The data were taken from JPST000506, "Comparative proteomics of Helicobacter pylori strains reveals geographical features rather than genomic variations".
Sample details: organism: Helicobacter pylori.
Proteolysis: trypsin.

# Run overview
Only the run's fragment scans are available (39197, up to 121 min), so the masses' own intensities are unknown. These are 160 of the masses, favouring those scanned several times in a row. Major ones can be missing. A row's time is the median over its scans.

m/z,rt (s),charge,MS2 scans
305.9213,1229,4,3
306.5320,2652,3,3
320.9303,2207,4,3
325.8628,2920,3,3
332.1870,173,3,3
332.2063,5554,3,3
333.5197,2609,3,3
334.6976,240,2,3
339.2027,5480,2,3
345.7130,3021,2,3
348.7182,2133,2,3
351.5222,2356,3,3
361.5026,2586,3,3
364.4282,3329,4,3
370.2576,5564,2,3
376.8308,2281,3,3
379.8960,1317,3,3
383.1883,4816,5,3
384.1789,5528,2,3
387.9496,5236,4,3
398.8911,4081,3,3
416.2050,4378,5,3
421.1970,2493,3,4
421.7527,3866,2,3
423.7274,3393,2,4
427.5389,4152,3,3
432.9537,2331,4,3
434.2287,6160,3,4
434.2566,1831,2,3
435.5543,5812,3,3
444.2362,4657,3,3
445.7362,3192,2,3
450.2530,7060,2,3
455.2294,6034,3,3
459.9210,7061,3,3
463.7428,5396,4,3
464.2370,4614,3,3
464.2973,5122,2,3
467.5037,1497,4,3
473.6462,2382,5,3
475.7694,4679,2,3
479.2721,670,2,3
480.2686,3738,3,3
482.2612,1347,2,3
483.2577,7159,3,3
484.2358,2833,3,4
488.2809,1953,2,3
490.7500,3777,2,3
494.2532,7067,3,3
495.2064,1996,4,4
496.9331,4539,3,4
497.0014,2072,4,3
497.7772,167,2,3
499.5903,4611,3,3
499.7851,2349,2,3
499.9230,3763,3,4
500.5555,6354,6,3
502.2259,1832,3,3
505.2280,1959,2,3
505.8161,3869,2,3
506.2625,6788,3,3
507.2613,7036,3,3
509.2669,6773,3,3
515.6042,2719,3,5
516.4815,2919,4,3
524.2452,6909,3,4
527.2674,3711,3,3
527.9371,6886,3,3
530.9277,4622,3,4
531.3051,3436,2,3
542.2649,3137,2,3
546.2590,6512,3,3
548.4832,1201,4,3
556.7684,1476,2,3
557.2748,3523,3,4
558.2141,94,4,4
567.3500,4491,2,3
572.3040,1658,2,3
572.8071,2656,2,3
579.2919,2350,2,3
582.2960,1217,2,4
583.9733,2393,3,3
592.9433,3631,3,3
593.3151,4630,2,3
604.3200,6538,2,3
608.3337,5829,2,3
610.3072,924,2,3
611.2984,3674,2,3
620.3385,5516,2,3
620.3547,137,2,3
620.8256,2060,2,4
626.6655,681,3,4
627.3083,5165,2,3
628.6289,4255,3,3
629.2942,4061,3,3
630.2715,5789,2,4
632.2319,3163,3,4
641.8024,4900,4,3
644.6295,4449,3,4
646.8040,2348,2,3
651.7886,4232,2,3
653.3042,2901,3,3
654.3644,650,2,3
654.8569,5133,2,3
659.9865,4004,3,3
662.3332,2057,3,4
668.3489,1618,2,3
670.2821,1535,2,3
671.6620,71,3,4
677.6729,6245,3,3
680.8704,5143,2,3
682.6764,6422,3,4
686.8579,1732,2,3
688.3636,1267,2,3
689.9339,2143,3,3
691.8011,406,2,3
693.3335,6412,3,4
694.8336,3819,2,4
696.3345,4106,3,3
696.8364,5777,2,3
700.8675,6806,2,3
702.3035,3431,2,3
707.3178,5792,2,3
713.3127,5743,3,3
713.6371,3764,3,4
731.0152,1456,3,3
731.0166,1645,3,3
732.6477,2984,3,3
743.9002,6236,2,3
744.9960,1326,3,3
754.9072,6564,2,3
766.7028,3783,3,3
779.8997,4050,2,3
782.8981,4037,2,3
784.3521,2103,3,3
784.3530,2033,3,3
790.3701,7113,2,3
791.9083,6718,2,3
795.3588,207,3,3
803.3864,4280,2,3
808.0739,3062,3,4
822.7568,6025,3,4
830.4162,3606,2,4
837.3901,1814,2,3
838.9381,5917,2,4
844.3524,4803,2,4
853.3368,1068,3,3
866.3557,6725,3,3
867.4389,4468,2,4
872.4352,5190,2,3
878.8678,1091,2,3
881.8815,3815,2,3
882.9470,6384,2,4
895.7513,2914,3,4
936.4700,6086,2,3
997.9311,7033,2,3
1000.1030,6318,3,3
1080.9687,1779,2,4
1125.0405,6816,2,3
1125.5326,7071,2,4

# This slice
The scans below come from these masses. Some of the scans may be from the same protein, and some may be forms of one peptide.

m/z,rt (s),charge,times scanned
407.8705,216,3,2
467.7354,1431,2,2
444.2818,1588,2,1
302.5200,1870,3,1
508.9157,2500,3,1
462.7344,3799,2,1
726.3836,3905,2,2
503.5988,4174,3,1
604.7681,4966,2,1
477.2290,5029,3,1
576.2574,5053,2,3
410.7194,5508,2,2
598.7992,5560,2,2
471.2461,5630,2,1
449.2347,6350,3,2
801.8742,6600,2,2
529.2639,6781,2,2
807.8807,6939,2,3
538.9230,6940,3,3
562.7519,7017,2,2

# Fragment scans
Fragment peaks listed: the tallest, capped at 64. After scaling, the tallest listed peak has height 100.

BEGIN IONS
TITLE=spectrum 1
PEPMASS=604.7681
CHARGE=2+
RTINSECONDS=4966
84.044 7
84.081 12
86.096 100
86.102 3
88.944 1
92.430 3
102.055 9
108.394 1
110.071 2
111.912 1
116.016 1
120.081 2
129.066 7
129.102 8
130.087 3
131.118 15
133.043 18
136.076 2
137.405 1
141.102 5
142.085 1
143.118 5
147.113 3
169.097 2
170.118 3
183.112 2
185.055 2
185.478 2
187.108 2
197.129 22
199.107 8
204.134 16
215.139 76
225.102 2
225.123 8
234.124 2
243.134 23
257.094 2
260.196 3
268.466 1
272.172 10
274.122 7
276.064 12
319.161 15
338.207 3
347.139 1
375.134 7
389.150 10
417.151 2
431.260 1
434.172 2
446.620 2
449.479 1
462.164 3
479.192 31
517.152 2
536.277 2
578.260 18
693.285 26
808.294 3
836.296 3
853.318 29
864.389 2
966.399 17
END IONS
Peaks accounted for: y1 (147.113) | y2 (319.161) | y3 (479.192) | y4 (578.260) | y5 (693.285) | y6 (853.318) | y7 (966.399) | b2 (243.134) | y1-H2O (129.102) | y1-NH3 (130.087) | y3-NH3 (462.164) | y6-NH3 (836.296) | b2-H2O (225.123) | b3-H2O (338.207) | a1 (102.055) | a2 (215.139) | int LC[Carbamidomethyl] (274.122) | int C[Carbamidomethyl]D (276.064) | int C[Carbamidomethyl]DV (375.134) | int LC[Carbamidomethyl]D (389.150) | immonium E-H2O (84.044) | immonium K-NH3 (84.081) | immonium L/I (86.096) | immonium C(cam) (133.043)
Interpretation: EILC[Carbamidomethyl]DVC[Carbamidomethyl]D[Carbamidomethyl]K (confidence 70%); alternatively EILC[Carbamidomethyl]DVC[Carbamidomethyl]DK[Carbamidomethyl] (confidence 5%)
Source protein: UPF0174 protein HP_1588 (HP_1588, O26107) (or a close relative), if the peptide is right

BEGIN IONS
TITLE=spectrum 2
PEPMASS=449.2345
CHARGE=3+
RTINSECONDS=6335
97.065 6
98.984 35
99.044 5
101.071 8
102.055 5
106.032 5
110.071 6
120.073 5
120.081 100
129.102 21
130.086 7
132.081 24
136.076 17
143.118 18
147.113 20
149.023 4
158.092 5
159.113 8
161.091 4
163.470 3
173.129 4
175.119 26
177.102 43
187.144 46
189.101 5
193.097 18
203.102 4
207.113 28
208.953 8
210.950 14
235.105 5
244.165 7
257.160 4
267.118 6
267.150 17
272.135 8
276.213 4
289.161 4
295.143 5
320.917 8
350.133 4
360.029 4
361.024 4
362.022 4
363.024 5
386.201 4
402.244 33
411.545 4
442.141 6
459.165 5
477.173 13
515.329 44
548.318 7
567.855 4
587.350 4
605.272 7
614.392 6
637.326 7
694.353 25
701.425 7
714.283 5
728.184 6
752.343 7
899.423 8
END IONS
Peaks accounted for: y1 (175.119) | y2 (289.161) | y3 (402.244) | y4 (515.329) | y5 (614.392) | y6 (701.425) | b4 (477.173) | y1-NH3 (158.092) | y2-NH3 (272.135) | b4-H2O (459.165) | b7-H2O (714.283) | a1 (101.071)
Interpretation: QC[Carbamidomethyl]STPASVIINR (confidence 99%)
Source protein: Outer membrane protein assembly factor BamA (bamA, O25369)

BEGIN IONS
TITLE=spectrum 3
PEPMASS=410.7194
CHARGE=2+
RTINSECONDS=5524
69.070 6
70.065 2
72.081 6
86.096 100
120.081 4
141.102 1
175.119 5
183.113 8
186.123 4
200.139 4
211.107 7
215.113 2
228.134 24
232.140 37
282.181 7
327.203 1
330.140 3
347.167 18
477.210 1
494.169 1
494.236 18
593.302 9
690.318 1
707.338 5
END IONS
Peaks accounted for: y1 (175.119) | y2 (232.140) | y3 (347.167) | y4 (494.236) | y5 (593.302) | b2 (228.134) | b3 (327.203) | y2-NH3 (215.113) | y3-NH3 (330.140) | y4-NH3 (477.210) | y6-NH3 (690.318) | b2-NH3 (211.107) | a2 (200.139) | immonium V (72.081) | immonium L/I (86.096) | immonium F (120.081)
Interpretation: INVFN[Deamidated]GR (confidence 99%)
Source protein: Aconitate hydratase B (acnB, P56418)

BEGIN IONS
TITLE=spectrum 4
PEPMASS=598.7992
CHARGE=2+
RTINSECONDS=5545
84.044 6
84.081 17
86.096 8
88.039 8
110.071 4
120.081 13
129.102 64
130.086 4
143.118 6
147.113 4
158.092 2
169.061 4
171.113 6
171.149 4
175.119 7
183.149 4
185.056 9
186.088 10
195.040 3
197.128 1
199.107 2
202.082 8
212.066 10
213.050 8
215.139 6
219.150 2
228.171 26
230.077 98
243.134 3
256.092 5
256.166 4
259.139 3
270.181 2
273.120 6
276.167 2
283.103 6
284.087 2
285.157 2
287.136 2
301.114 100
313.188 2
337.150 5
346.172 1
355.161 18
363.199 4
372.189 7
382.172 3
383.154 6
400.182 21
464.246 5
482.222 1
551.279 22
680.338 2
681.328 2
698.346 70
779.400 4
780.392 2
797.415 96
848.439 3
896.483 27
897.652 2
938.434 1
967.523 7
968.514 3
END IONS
Peaks accounted for: y1 (175.119) | y2 (276.167) | y3 (363.199) | y4 (464.246) | y5 (551.279) | y6 (698.346) | y7 (797.415) | y8 (896.483) | y9 (967.523) | b2 (230.077) | b3 (301.114) | b4 (400.182) | y1-NH3 (158.092) | y2-NH3 (259.139) | y3-NH3 (346.172) | y6-H2O (680.338) | y7-H2O (779.400) | y7-NH3 (780.392) | b2-H2O (212.066) | b2-NH3 (213.050) | b3-H2O (283.103) | b3-NH3 (284.087) | b4-H2O (382.172) | b4-NH3 (383.154) | b5-NH3 (482.222) | a1 (88.039) | a2 (202.082) | a3 (273.120) | a4 (372.189) | int AV-CO (143.118) | int AV (171.113) | int NA (186.088) | int AVV (270.181) | int NAV (285.157) | immonium F (120.081)
Interpretation: DNAVVFSTSTR (confidence 99%)
Source protein: Aconitate hydratase B (acnB, P56418)

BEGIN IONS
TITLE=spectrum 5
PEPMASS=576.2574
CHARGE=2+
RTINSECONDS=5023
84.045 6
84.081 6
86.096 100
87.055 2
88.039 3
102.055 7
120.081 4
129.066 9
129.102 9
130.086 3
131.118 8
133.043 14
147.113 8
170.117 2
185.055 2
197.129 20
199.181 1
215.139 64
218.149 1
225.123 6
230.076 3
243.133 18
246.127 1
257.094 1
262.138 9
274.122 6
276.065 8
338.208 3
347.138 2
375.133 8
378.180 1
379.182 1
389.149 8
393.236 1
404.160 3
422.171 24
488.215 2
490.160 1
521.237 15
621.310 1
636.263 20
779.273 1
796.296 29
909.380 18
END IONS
Peaks accounted for: y1 (147.113) | y2 (262.138) | y3 (422.171) | y4 (521.237) | y5 (636.263) | y6 (796.296) | y7 (909.380) | b2 (243.133) | y1-H2O (129.102) | y1-NH3 (130.086) | y3-H2O (404.160) | y6-NH3 (779.273) | b2-H2O (225.123) | b3-H2O (338.208) | a1 (102.055) | a2 (215.139) | int LC[Carbamidomethyl]-CO (246.127) | int LC[Carbamidomethyl] (274.122) | int C[Carbamidomethyl]D (276.065) | int C[Carbamidomethyl]DV (375.133) | int LC[Carbamidomethyl]D (389.149) | int LC[Carbamidomethyl]DV (488.215) | int DVC[Carbamidomethyl]D (490.160) | immonium E-H2O (84.045) | immonium K-NH3 (84.081) | immonium L/I (86.096) | immonium D (88.039) | immonium C(cam) (133.043)
Interpretation: EILC[Carbamidomethyl]DVC[Carbamidomethyl]DK (confidence 99%)
Source protein: UPF0174 protein HP_1588 (HP_1588, O26107) (or a close relative)

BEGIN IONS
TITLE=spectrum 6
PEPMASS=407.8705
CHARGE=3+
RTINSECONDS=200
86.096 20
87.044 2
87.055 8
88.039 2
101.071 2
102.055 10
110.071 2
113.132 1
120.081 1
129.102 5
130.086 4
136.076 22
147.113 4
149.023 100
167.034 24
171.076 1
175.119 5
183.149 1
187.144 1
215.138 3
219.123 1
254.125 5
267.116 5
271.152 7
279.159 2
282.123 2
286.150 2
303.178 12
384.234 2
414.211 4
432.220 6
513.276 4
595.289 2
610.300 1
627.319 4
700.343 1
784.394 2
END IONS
Peaks accounted for: y1 (175.119) | y2 (303.178) | y3 (432.220) | y4 (595.289) | b2 (271.152) | b3 (384.234) | b4 (513.276) | b5 (627.319) | y2-NH3 (286.150) | y3-H2O (414.211) | b2-NH3 (254.125) | b5-NH3 (610.300) | a1 (87.055) | immonium L/I (86.096) | immonium Q (101.071) | immonium E (102.055) | immonium Y (136.076)
Interpretation: NRIENYEQR (confidence 99%)
Source protein: Aconitate hydratase B (acnB, P56418)

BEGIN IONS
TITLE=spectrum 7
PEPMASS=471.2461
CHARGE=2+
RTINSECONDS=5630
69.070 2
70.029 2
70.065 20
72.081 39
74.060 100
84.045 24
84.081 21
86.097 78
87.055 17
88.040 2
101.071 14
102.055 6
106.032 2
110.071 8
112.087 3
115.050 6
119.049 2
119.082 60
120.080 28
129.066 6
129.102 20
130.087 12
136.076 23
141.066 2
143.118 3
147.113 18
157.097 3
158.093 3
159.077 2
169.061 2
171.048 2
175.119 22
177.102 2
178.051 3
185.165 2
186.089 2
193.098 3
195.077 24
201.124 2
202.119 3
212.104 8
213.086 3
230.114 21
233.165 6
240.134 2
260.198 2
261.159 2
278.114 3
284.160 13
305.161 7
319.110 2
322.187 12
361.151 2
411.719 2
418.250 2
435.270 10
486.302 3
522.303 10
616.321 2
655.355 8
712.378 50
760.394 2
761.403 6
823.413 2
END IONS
Peaks accounted for: y1 (175.119) | y2 (322.187) | y3 (435.270) | y5 (655.355) | y6 (712.378) | b2 (230.114) | y1-NH3 (158.093) | y2-NH3 (305.161) | y7-NH3 (823.413) | b2-H2O (212.104) | b2-NH3 (213.086) | a1 (74.060) | a2 (202.119) | int GG-CO (87.055) | int GG (115.050) | int QG (186.089) | int IF-CO (233.165) | int IF (261.159) | int GGY (278.114) | immonium Q-NH3 (84.045) | immonium L/I (86.097) | immonium Q (101.071) | immonium R-NH3 (112.087) | immonium F (120.080) | immonium Y (136.076)
Interpretation: TQGGYIFR (confidence 99%)
Source protein: Outer membrane protein assembly factor BamA (bamA, O25369)

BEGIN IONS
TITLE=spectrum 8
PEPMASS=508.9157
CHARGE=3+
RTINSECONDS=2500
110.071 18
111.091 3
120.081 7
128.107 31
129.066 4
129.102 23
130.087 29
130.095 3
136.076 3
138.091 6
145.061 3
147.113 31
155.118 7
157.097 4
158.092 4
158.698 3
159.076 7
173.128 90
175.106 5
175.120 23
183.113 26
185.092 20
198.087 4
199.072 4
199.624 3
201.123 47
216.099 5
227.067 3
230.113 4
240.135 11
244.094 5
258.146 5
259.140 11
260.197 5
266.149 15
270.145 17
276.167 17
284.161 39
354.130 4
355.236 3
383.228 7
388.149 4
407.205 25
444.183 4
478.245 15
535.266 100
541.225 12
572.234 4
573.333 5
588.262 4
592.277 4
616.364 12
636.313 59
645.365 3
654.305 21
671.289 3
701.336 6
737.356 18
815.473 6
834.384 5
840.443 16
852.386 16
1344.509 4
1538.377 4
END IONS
Peaks accounted for: y1 (175.120) | y2 (276.167) | y3 (407.205) | y4 (478.245) | y5 (535.266) | y6 (636.313) | y7 (737.356) | y8 (852.386) | b2 (201.123) | y1-NH3 (158.092) | y2-NH3 (259.140) | y8-H2O (834.384) | y13-NH3++ (654.305) | b2-H2O (183.113) | b3-H2O (284.161) | b4-H2O (383.228) | a2 (173.128) | int GA (129.066) | int VG-CO (129.102) | int GS (145.061) | int VG (157.097) | int TG (159.076) | int SQ-H2O (198.087) | int SQ (216.099) | int TGA (230.113) | int TVG-H2O (240.135) | int QD (244.094) | int TVG (258.146) | int GSQD (388.149)
Interpretation: VTTVGSQDTTGAMTR (confidence 99%)
Source protein: Aconitate hydratase B (acnB, P56418)

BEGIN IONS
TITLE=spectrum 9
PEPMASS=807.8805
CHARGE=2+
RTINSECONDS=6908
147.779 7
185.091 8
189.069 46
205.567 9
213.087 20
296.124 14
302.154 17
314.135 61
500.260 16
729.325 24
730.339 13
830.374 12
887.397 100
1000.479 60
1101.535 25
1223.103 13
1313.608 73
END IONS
Peaks accounted for: y4 (500.260) | y7 (729.325) | y8 (830.374) | y9 (887.397) | y11 (1101.535) | y13 (1313.608) | b2 (189.069) | b3 (302.154) | b11 (1000.479) | int PD-CO (185.091) | int PD (213.087) | int PDT-H2O (296.124) | int PDT (314.135)
Interpretation: MGLPDTLGTGGDSHTR (confidence 99%)
Source protein: Aconitate hydratase B (acnB, P56418)

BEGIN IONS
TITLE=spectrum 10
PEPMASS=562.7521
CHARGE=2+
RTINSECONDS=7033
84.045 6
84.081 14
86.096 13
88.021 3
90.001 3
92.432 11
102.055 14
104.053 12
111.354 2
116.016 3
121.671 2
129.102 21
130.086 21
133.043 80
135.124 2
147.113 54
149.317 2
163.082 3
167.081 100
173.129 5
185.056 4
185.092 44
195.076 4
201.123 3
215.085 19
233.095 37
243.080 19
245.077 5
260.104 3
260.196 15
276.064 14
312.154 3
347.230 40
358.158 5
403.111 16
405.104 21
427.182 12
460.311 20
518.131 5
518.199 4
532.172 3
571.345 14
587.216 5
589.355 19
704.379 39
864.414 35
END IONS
Peaks accounted for: y1 (147.113) | y2 (260.196) | y3 (347.230) | y4 (460.311) | y5 (589.355) | y6 (704.379) | y7 (864.414) | y1-H2O (129.102) | y1-NH3 (130.086) | y5-H2O (571.345) | b2-H2O (243.080) | b3-H2O (403.111) | b4-H2O (518.131) | a1 (102.055) | a2 (233.095) | int LS-CO (173.129) | int LS (201.123) | int DE (245.077) | int C[Carbamidomethyl]D (276.064) | int DEL (358.158) | immonium E-H2O (84.045) | immonium K-NH3 (84.081) | immonium L/I (86.096) | immonium M (104.053) | immonium C(cam) (133.043)
Interpretation: EMC[Carbamidomethyl]DELSIK (confidence 99%)
Source protein: UPF0174 protein HP_1588 (HP_1588, O26107) (or a close relative)

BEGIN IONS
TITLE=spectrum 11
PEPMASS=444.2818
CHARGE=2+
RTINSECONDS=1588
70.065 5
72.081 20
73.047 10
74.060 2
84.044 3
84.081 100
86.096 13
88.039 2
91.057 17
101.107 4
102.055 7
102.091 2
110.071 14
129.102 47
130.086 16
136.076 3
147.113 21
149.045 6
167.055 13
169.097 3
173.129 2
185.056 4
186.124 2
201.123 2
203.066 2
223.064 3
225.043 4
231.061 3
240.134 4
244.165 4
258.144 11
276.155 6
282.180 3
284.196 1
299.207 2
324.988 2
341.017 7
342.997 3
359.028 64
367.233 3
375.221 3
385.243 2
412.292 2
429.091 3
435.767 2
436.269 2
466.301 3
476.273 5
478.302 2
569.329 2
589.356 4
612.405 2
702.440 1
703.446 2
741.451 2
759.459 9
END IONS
Peaks accounted for: y1 (147.113) | y2 (276.155) | y3 (375.221) | y4 (476.273) | y5 (589.356) | y6 (702.440) | y7 (759.459) | b2 (186.124) | b3 (299.207) | b4 (412.292) | b6 (612.405) | b7 (741.451) | y1-H2O (129.102) | y1-NH3 (130.086) | y2-H2O (258.144) | b2-NH3 (169.097) | b3-NH3 (282.180) | a1 (101.107) | precursor-NH3++ (435.767) | int GLL (284.196) | int GLLT (385.243) | immonium V (72.081) | immonium T (74.060) | immonium E-H2O (84.044) | immonium K-NH3 (84.081) | immonium L/I (86.096) | immonium E (102.055) | precursor-NH3++ iso1 (436.269)
Interpretation: KGLLTVEK (confidence 99%)
Source protein: Aconitate hydratase B (acnB, P56418)

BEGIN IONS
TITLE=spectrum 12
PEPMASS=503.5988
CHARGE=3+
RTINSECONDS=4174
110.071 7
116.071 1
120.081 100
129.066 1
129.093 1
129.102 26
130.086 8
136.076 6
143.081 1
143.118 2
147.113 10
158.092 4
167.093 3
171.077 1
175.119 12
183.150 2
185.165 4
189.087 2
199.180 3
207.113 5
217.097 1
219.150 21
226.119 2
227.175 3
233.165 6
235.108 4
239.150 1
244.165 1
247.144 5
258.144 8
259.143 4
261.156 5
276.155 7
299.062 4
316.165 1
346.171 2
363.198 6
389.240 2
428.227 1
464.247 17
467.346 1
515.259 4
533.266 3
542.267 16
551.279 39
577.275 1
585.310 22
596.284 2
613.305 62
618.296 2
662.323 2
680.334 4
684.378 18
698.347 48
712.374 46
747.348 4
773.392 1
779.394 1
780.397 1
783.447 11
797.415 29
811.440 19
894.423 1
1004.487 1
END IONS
Peaks accounted for: y1 (175.119) | y3 (363.198) | y4 (464.247) | y5 (551.279) | y6 (698.347) | y7 (797.415) | b3 (428.227) | b4 (542.267) | b5 (613.305) | b6 (712.374) | b7 (811.440) | y1-NH3 (158.092) | y2-NH3 (259.143) | y3-NH3 (346.171) | y5-H2O (533.266) | y6-H2O (680.334) | b5-NH3 (596.284) | a1 (129.102) | a5 (585.310) | a6 (684.378) | a7 (783.447) | int ST-H2O (171.077) | int ST (189.087) | int FS-CO (207.113) | int FS-H2O (217.097) | int VF-CO (219.150) | int FS (235.108) | int VF (247.144) | immonium F (120.081)
Interpretation: [Carbamidomethyl]-VRDNAVVFSTSTR (confidence 40%); alternatively VRD[Carbamidomethyl]NAVVFSTSTR (confidence 30%)
Source protein: Aconitate hydratase B (acnB, P56418), if the peptide is right

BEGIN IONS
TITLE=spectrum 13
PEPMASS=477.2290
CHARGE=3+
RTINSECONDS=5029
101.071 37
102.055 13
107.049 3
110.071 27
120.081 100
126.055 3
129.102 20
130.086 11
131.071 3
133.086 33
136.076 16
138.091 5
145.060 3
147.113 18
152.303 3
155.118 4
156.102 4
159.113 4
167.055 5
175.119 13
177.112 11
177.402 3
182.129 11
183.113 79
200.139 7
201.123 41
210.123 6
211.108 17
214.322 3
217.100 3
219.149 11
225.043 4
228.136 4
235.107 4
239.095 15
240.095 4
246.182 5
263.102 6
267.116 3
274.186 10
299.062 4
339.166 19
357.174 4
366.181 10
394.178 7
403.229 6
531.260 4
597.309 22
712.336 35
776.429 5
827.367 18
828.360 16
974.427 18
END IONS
Peaks accounted for: y1 (175.119) | y2 (274.186) | y3 (403.229) | y5 (597.309) | y6 (712.336) | y7 (827.367) | y8 (974.427) | b3 (357.174) | b2-H2O (211.108) | b3-H2O (339.166) | a1 (102.055) | a2 (201.123) | int VQ-CO (200.139) | int VQ (228.136) | int FD-CO (235.107) | int FD (263.102) | immonium Q (101.071) | immonium H (110.071) | immonium F (120.081)
Interpretation: EVQVFDN[Deamidated]GHEVR (confidence 99%)
Source protein: Outer membrane beta-barrel protein (HG562_07210, A0AAE7TRR2)

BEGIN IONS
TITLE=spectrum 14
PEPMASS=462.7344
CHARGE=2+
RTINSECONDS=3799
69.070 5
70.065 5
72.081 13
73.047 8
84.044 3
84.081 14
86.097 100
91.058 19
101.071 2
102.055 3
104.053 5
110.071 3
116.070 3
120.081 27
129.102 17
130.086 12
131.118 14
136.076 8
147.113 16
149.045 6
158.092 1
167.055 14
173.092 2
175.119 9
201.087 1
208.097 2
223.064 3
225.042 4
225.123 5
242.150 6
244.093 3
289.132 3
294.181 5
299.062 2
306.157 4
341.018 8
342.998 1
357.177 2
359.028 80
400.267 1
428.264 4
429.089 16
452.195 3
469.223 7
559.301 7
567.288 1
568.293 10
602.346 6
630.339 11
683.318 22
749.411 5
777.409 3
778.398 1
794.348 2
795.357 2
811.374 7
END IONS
Peaks accounted for: y1 (175.119) | y2 (306.157) | y3 (469.223) | y4 (568.293) | y5 (683.318) | y6 (811.374) | b2 (242.150) | b3 (357.177) | y1-NH3 (158.092) | y2-NH3 (289.132) | y3-NH3 (452.195) | y6-NH3 (794.348) | b2-NH3 (225.123) | immonium V (72.081) | immonium Q-NH3 (84.044) | immonium L/I (86.097) | immonium Q (101.071) | immonium M (104.053) | immonium Y (136.076)
Interpretation: IQDVYMR (confidence 99%)
Source protein: Outer membrane protein assembly factor BamA (bamA, O25369)

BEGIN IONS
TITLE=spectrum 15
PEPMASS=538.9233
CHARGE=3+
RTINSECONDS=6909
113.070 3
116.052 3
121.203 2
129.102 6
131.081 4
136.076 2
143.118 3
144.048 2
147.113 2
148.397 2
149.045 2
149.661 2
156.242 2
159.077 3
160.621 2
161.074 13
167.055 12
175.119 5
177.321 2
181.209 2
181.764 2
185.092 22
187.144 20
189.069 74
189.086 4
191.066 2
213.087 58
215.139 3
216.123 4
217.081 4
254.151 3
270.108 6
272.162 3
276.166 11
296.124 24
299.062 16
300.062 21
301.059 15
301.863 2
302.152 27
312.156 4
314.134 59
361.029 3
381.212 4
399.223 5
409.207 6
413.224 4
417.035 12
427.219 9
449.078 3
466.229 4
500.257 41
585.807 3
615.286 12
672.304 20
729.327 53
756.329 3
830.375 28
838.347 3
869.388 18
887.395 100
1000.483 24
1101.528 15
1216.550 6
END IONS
Same neutral mass as scan 9, at another charge and at about the same time. Shared peaks include scan 9's b2, b3, b11, y4, y7, y8, y9 and y11.
Peaks accounted for: y1 (175.119) | y2 (276.166) | y3 (413.224) | y4 (500.257) | y6 (672.304) | y7 (729.327) | y8 (830.375) | y9 (887.395) | y11 (1101.528) | y12 (1216.550) | b2 (189.069) | b3 (302.152) | b6 (615.286) | b11 (1000.483) | y9-H2O (869.388) | a2 (161.074) | int GT-CO (131.081) | int GT (159.077) | int PD-CO (185.092) | int TL-CO (187.144) | int DT-CO (189.086) | int PD (213.087) | int TL (215.139) | int DT (217.081) | int TLG-H2O (254.151) | int TLG (272.162) | int PDT-H2O (296.124) | int PDT (314.134) | int LPDT (427.219)
Interpretation: MGLPDTLGTGGDSHTR (confidence 99%)
Source protein: Aconitate hydratase B (acnB, P56418)

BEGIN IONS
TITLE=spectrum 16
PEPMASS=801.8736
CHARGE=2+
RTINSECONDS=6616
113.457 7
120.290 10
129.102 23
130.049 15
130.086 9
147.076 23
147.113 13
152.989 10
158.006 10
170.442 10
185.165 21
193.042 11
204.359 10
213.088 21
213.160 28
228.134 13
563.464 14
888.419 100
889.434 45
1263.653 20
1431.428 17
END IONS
Peaks accounted for: nothing assigned
Interpretation: unknown

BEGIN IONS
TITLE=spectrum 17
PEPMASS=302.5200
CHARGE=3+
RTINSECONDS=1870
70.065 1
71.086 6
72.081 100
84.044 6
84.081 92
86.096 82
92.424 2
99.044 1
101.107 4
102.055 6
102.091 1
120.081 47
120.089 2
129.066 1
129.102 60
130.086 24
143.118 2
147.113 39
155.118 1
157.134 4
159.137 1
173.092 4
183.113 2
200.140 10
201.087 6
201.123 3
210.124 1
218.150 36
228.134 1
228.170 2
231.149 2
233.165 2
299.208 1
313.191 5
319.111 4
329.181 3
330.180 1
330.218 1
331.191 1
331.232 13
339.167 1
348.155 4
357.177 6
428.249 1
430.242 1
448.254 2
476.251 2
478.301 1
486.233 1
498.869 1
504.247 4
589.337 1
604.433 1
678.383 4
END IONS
Peaks accounted for: y1 (147.113) | y2 (218.150) | y3 (331.232) | y4 (478.301) | y6 (678.383) | b2 (228.170) | b3 (299.208) | b4 (428.249) | y1-H2O (129.102) | y1-NH3 (130.086) | y2-H2O (200.140) | y2-NH3 (201.123) | y5-H2O (589.337) | int AE-CO (173.092) | int AE (201.087) | int KAE (329.181) | int AEF (348.155) | int KAEF (476.251) | immonium V (72.081) | immonium E-H2O (84.044) | immonium K-NH3 (84.081) | immonium L/I (86.096) | immonium K (101.107) | immonium E (102.055) | immonium F (120.081)
Interpretation: VKAEFLAK (confidence 95%)
Source protein: Aconitate hydratase B (acnB, P56418)

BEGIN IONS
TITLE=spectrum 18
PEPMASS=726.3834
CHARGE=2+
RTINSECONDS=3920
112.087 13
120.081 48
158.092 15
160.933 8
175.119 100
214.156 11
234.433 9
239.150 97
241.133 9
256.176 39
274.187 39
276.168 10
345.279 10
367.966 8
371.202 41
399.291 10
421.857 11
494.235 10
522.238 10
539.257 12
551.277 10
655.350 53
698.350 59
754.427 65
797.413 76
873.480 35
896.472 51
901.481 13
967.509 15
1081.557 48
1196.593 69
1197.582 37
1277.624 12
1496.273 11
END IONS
Relative to scan 4, the neutral mass is about 255.17 Da heavier. Shared peaks include that scan's y1, y2, y5, y6, y7, y8 and y9. Shifted by that mass: that scan's b4 to 655.350 (b6 here).
Peaks accounted for: y1 (175.119) | y2 (276.168) | y5 (551.277) | y6 (698.350) | y7 (797.413) | y8 (896.472) | y9 (967.509) | y10 (1081.557) | y11 (1196.593) | b2 (256.176) | b3 (371.202) | b6 (655.350) | b7 (754.427) | b8 (901.481) | b12 (1277.624) | y1-NH3 (158.092) | b2-NH3 (239.150) | b5-NH3 (539.257) | immonium R-NH3 (112.087) | immonium F (120.081)
Interpretation: VRDNAVVFSTSTR (confidence 99%)
Source protein: Aconitate hydratase B (acnB, P56418)

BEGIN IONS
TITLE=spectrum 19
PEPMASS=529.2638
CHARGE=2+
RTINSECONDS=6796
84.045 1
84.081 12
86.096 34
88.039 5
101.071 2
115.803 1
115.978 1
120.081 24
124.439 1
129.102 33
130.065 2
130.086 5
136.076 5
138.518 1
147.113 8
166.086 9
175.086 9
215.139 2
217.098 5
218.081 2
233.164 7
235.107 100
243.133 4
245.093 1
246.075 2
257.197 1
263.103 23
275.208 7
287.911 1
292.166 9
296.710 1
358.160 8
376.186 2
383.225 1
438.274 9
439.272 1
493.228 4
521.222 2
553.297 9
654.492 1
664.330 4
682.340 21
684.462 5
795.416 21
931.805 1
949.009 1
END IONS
Peaks accounted for: y1 (147.113) | y2 (275.208) | y3 (438.274) | y4 (553.297) | y5 (682.340) | b2 (263.103) | b3 (376.186) | y1-H2O (129.102) | y1-NH3 (130.086) | y2-H2O (257.197) | y5-H2O (664.330) | b2-H2O (245.093) | a1 (88.039) | a2 (235.107) | int LE-CO (215.139) | int LE (243.133) | int YK (292.166) | int LED (358.160) | int LEDY (521.222) | immonium E-H2O (84.045) | immonium K-NH3 (84.081) | immonium L/I (86.096) | immonium F (120.081) | immonium Y (136.076)
Interpretation: DFLEDYKK (confidence 99%)
Source protein: Aconitate hydratase B (acnB, P56418)

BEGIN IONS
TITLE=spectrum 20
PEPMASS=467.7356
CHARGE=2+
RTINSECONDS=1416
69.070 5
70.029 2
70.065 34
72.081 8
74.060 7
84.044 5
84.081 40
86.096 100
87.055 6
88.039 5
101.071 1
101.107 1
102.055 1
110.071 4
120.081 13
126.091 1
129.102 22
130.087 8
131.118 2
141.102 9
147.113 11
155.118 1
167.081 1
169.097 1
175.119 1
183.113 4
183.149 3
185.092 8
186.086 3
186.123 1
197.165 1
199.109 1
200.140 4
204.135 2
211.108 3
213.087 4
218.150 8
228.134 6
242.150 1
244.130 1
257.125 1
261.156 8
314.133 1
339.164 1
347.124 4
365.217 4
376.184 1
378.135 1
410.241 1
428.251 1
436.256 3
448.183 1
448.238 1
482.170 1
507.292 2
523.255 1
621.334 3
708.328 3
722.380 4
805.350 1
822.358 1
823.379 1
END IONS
Peaks accounted for: y1 (147.113) | y2 (218.150) | y3 (365.217) | y4 (436.256) | y5 (507.292) | y6 (621.334) | y7 (722.380) | b2 (213.087) | b3 (314.133) | y1-H2O (129.102) | y1-NH3 (130.087) | y2-H2O (200.140) | a1 (88.039) | a2 (185.092) | int NAA (257.125) | immonium P (70.065) | immonium T (74.060) | immonium K-NH3 (84.081) | immonium N (87.055) | immonium K (101.107) | immonium F (120.081)
Interpretation: DPTNAAFAK (confidence 99%)
Source protein: Aconitate hydratase B (acnB, P56418)

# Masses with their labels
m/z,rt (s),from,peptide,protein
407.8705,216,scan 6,NRIENYEQR,acnB
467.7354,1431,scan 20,DPTNAAFAK,acnB
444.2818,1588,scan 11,KGLLTVEK,acnB
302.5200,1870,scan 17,VKAEFLAK,acnB
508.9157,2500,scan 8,VTTVGSQDTTGAMTR,acnB
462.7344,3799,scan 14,IQDVYMR,bamA
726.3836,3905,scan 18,VRDNAVVFSTSTR,acnB
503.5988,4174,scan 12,[Carbamidomethyl]-VRDNAVVFSTSTR (only a guess),"acnB, if the peptide is right"
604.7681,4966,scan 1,EILC[Carbamidomethyl]DVC[Carbamidomethyl]D[Carbamidomethyl]K (uncertain),"HP_1588 (or a close relative), if the peptide is right"
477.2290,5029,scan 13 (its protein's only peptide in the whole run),EVQVFDN[Deamidated]GHEVR,Outer membrane beta-barrel protein (A0AAE7TRR2) (rests on one peptide)
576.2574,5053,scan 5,EILC[Carbamidomethyl]DVC[Carbamidomethyl]DK,HP_1588 (or a close relative)
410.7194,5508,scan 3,INVFN[Deamidated]GR,acnB
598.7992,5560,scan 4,DNAVVFSTSTR,acnB
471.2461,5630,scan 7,TQGGYIFR,bamA
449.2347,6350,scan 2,QC[Carbamidomethyl]STPASVIINR,bamA
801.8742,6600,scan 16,no label,-
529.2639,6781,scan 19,DFLEDYKK,acnB
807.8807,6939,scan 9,MGLPDTLGTGGDSHTR,acnB
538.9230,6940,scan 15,MGLPDTLGTGGDSHTR,acnB
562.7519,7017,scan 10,EMC[Carbamidomethyl]DELSIK,HP_1588 (or a close relative)

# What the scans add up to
- Scans 2, 7 and 14: 3 peptides of Outer membrane protein assembly factor BamA (bamA, O25369). These scans cover residues 272-278, 613-624 and 740-747 of its 916 residues.
- Scans 3, 4, 6, 8, 9, 11, 15, 17, 18, 19 and 20: 10 peptides of Aconitate hydratase B (acnB, P56418). These scans cover residues 3-10, 40-48, 65-72, 207-215, 399-413, 477-492, 551-558, 562-568 and 776-788 of its 852 residues. Scan 12 may belong here too.
- Scans 5 and 10: 2 peptides of UPF0174 protein HP_1588 (HP_1588, O26107). These scans cover residues 86-94 and 131-139 of its 253 residues. Each could also come from a close relative. Scan 1 may belong here too.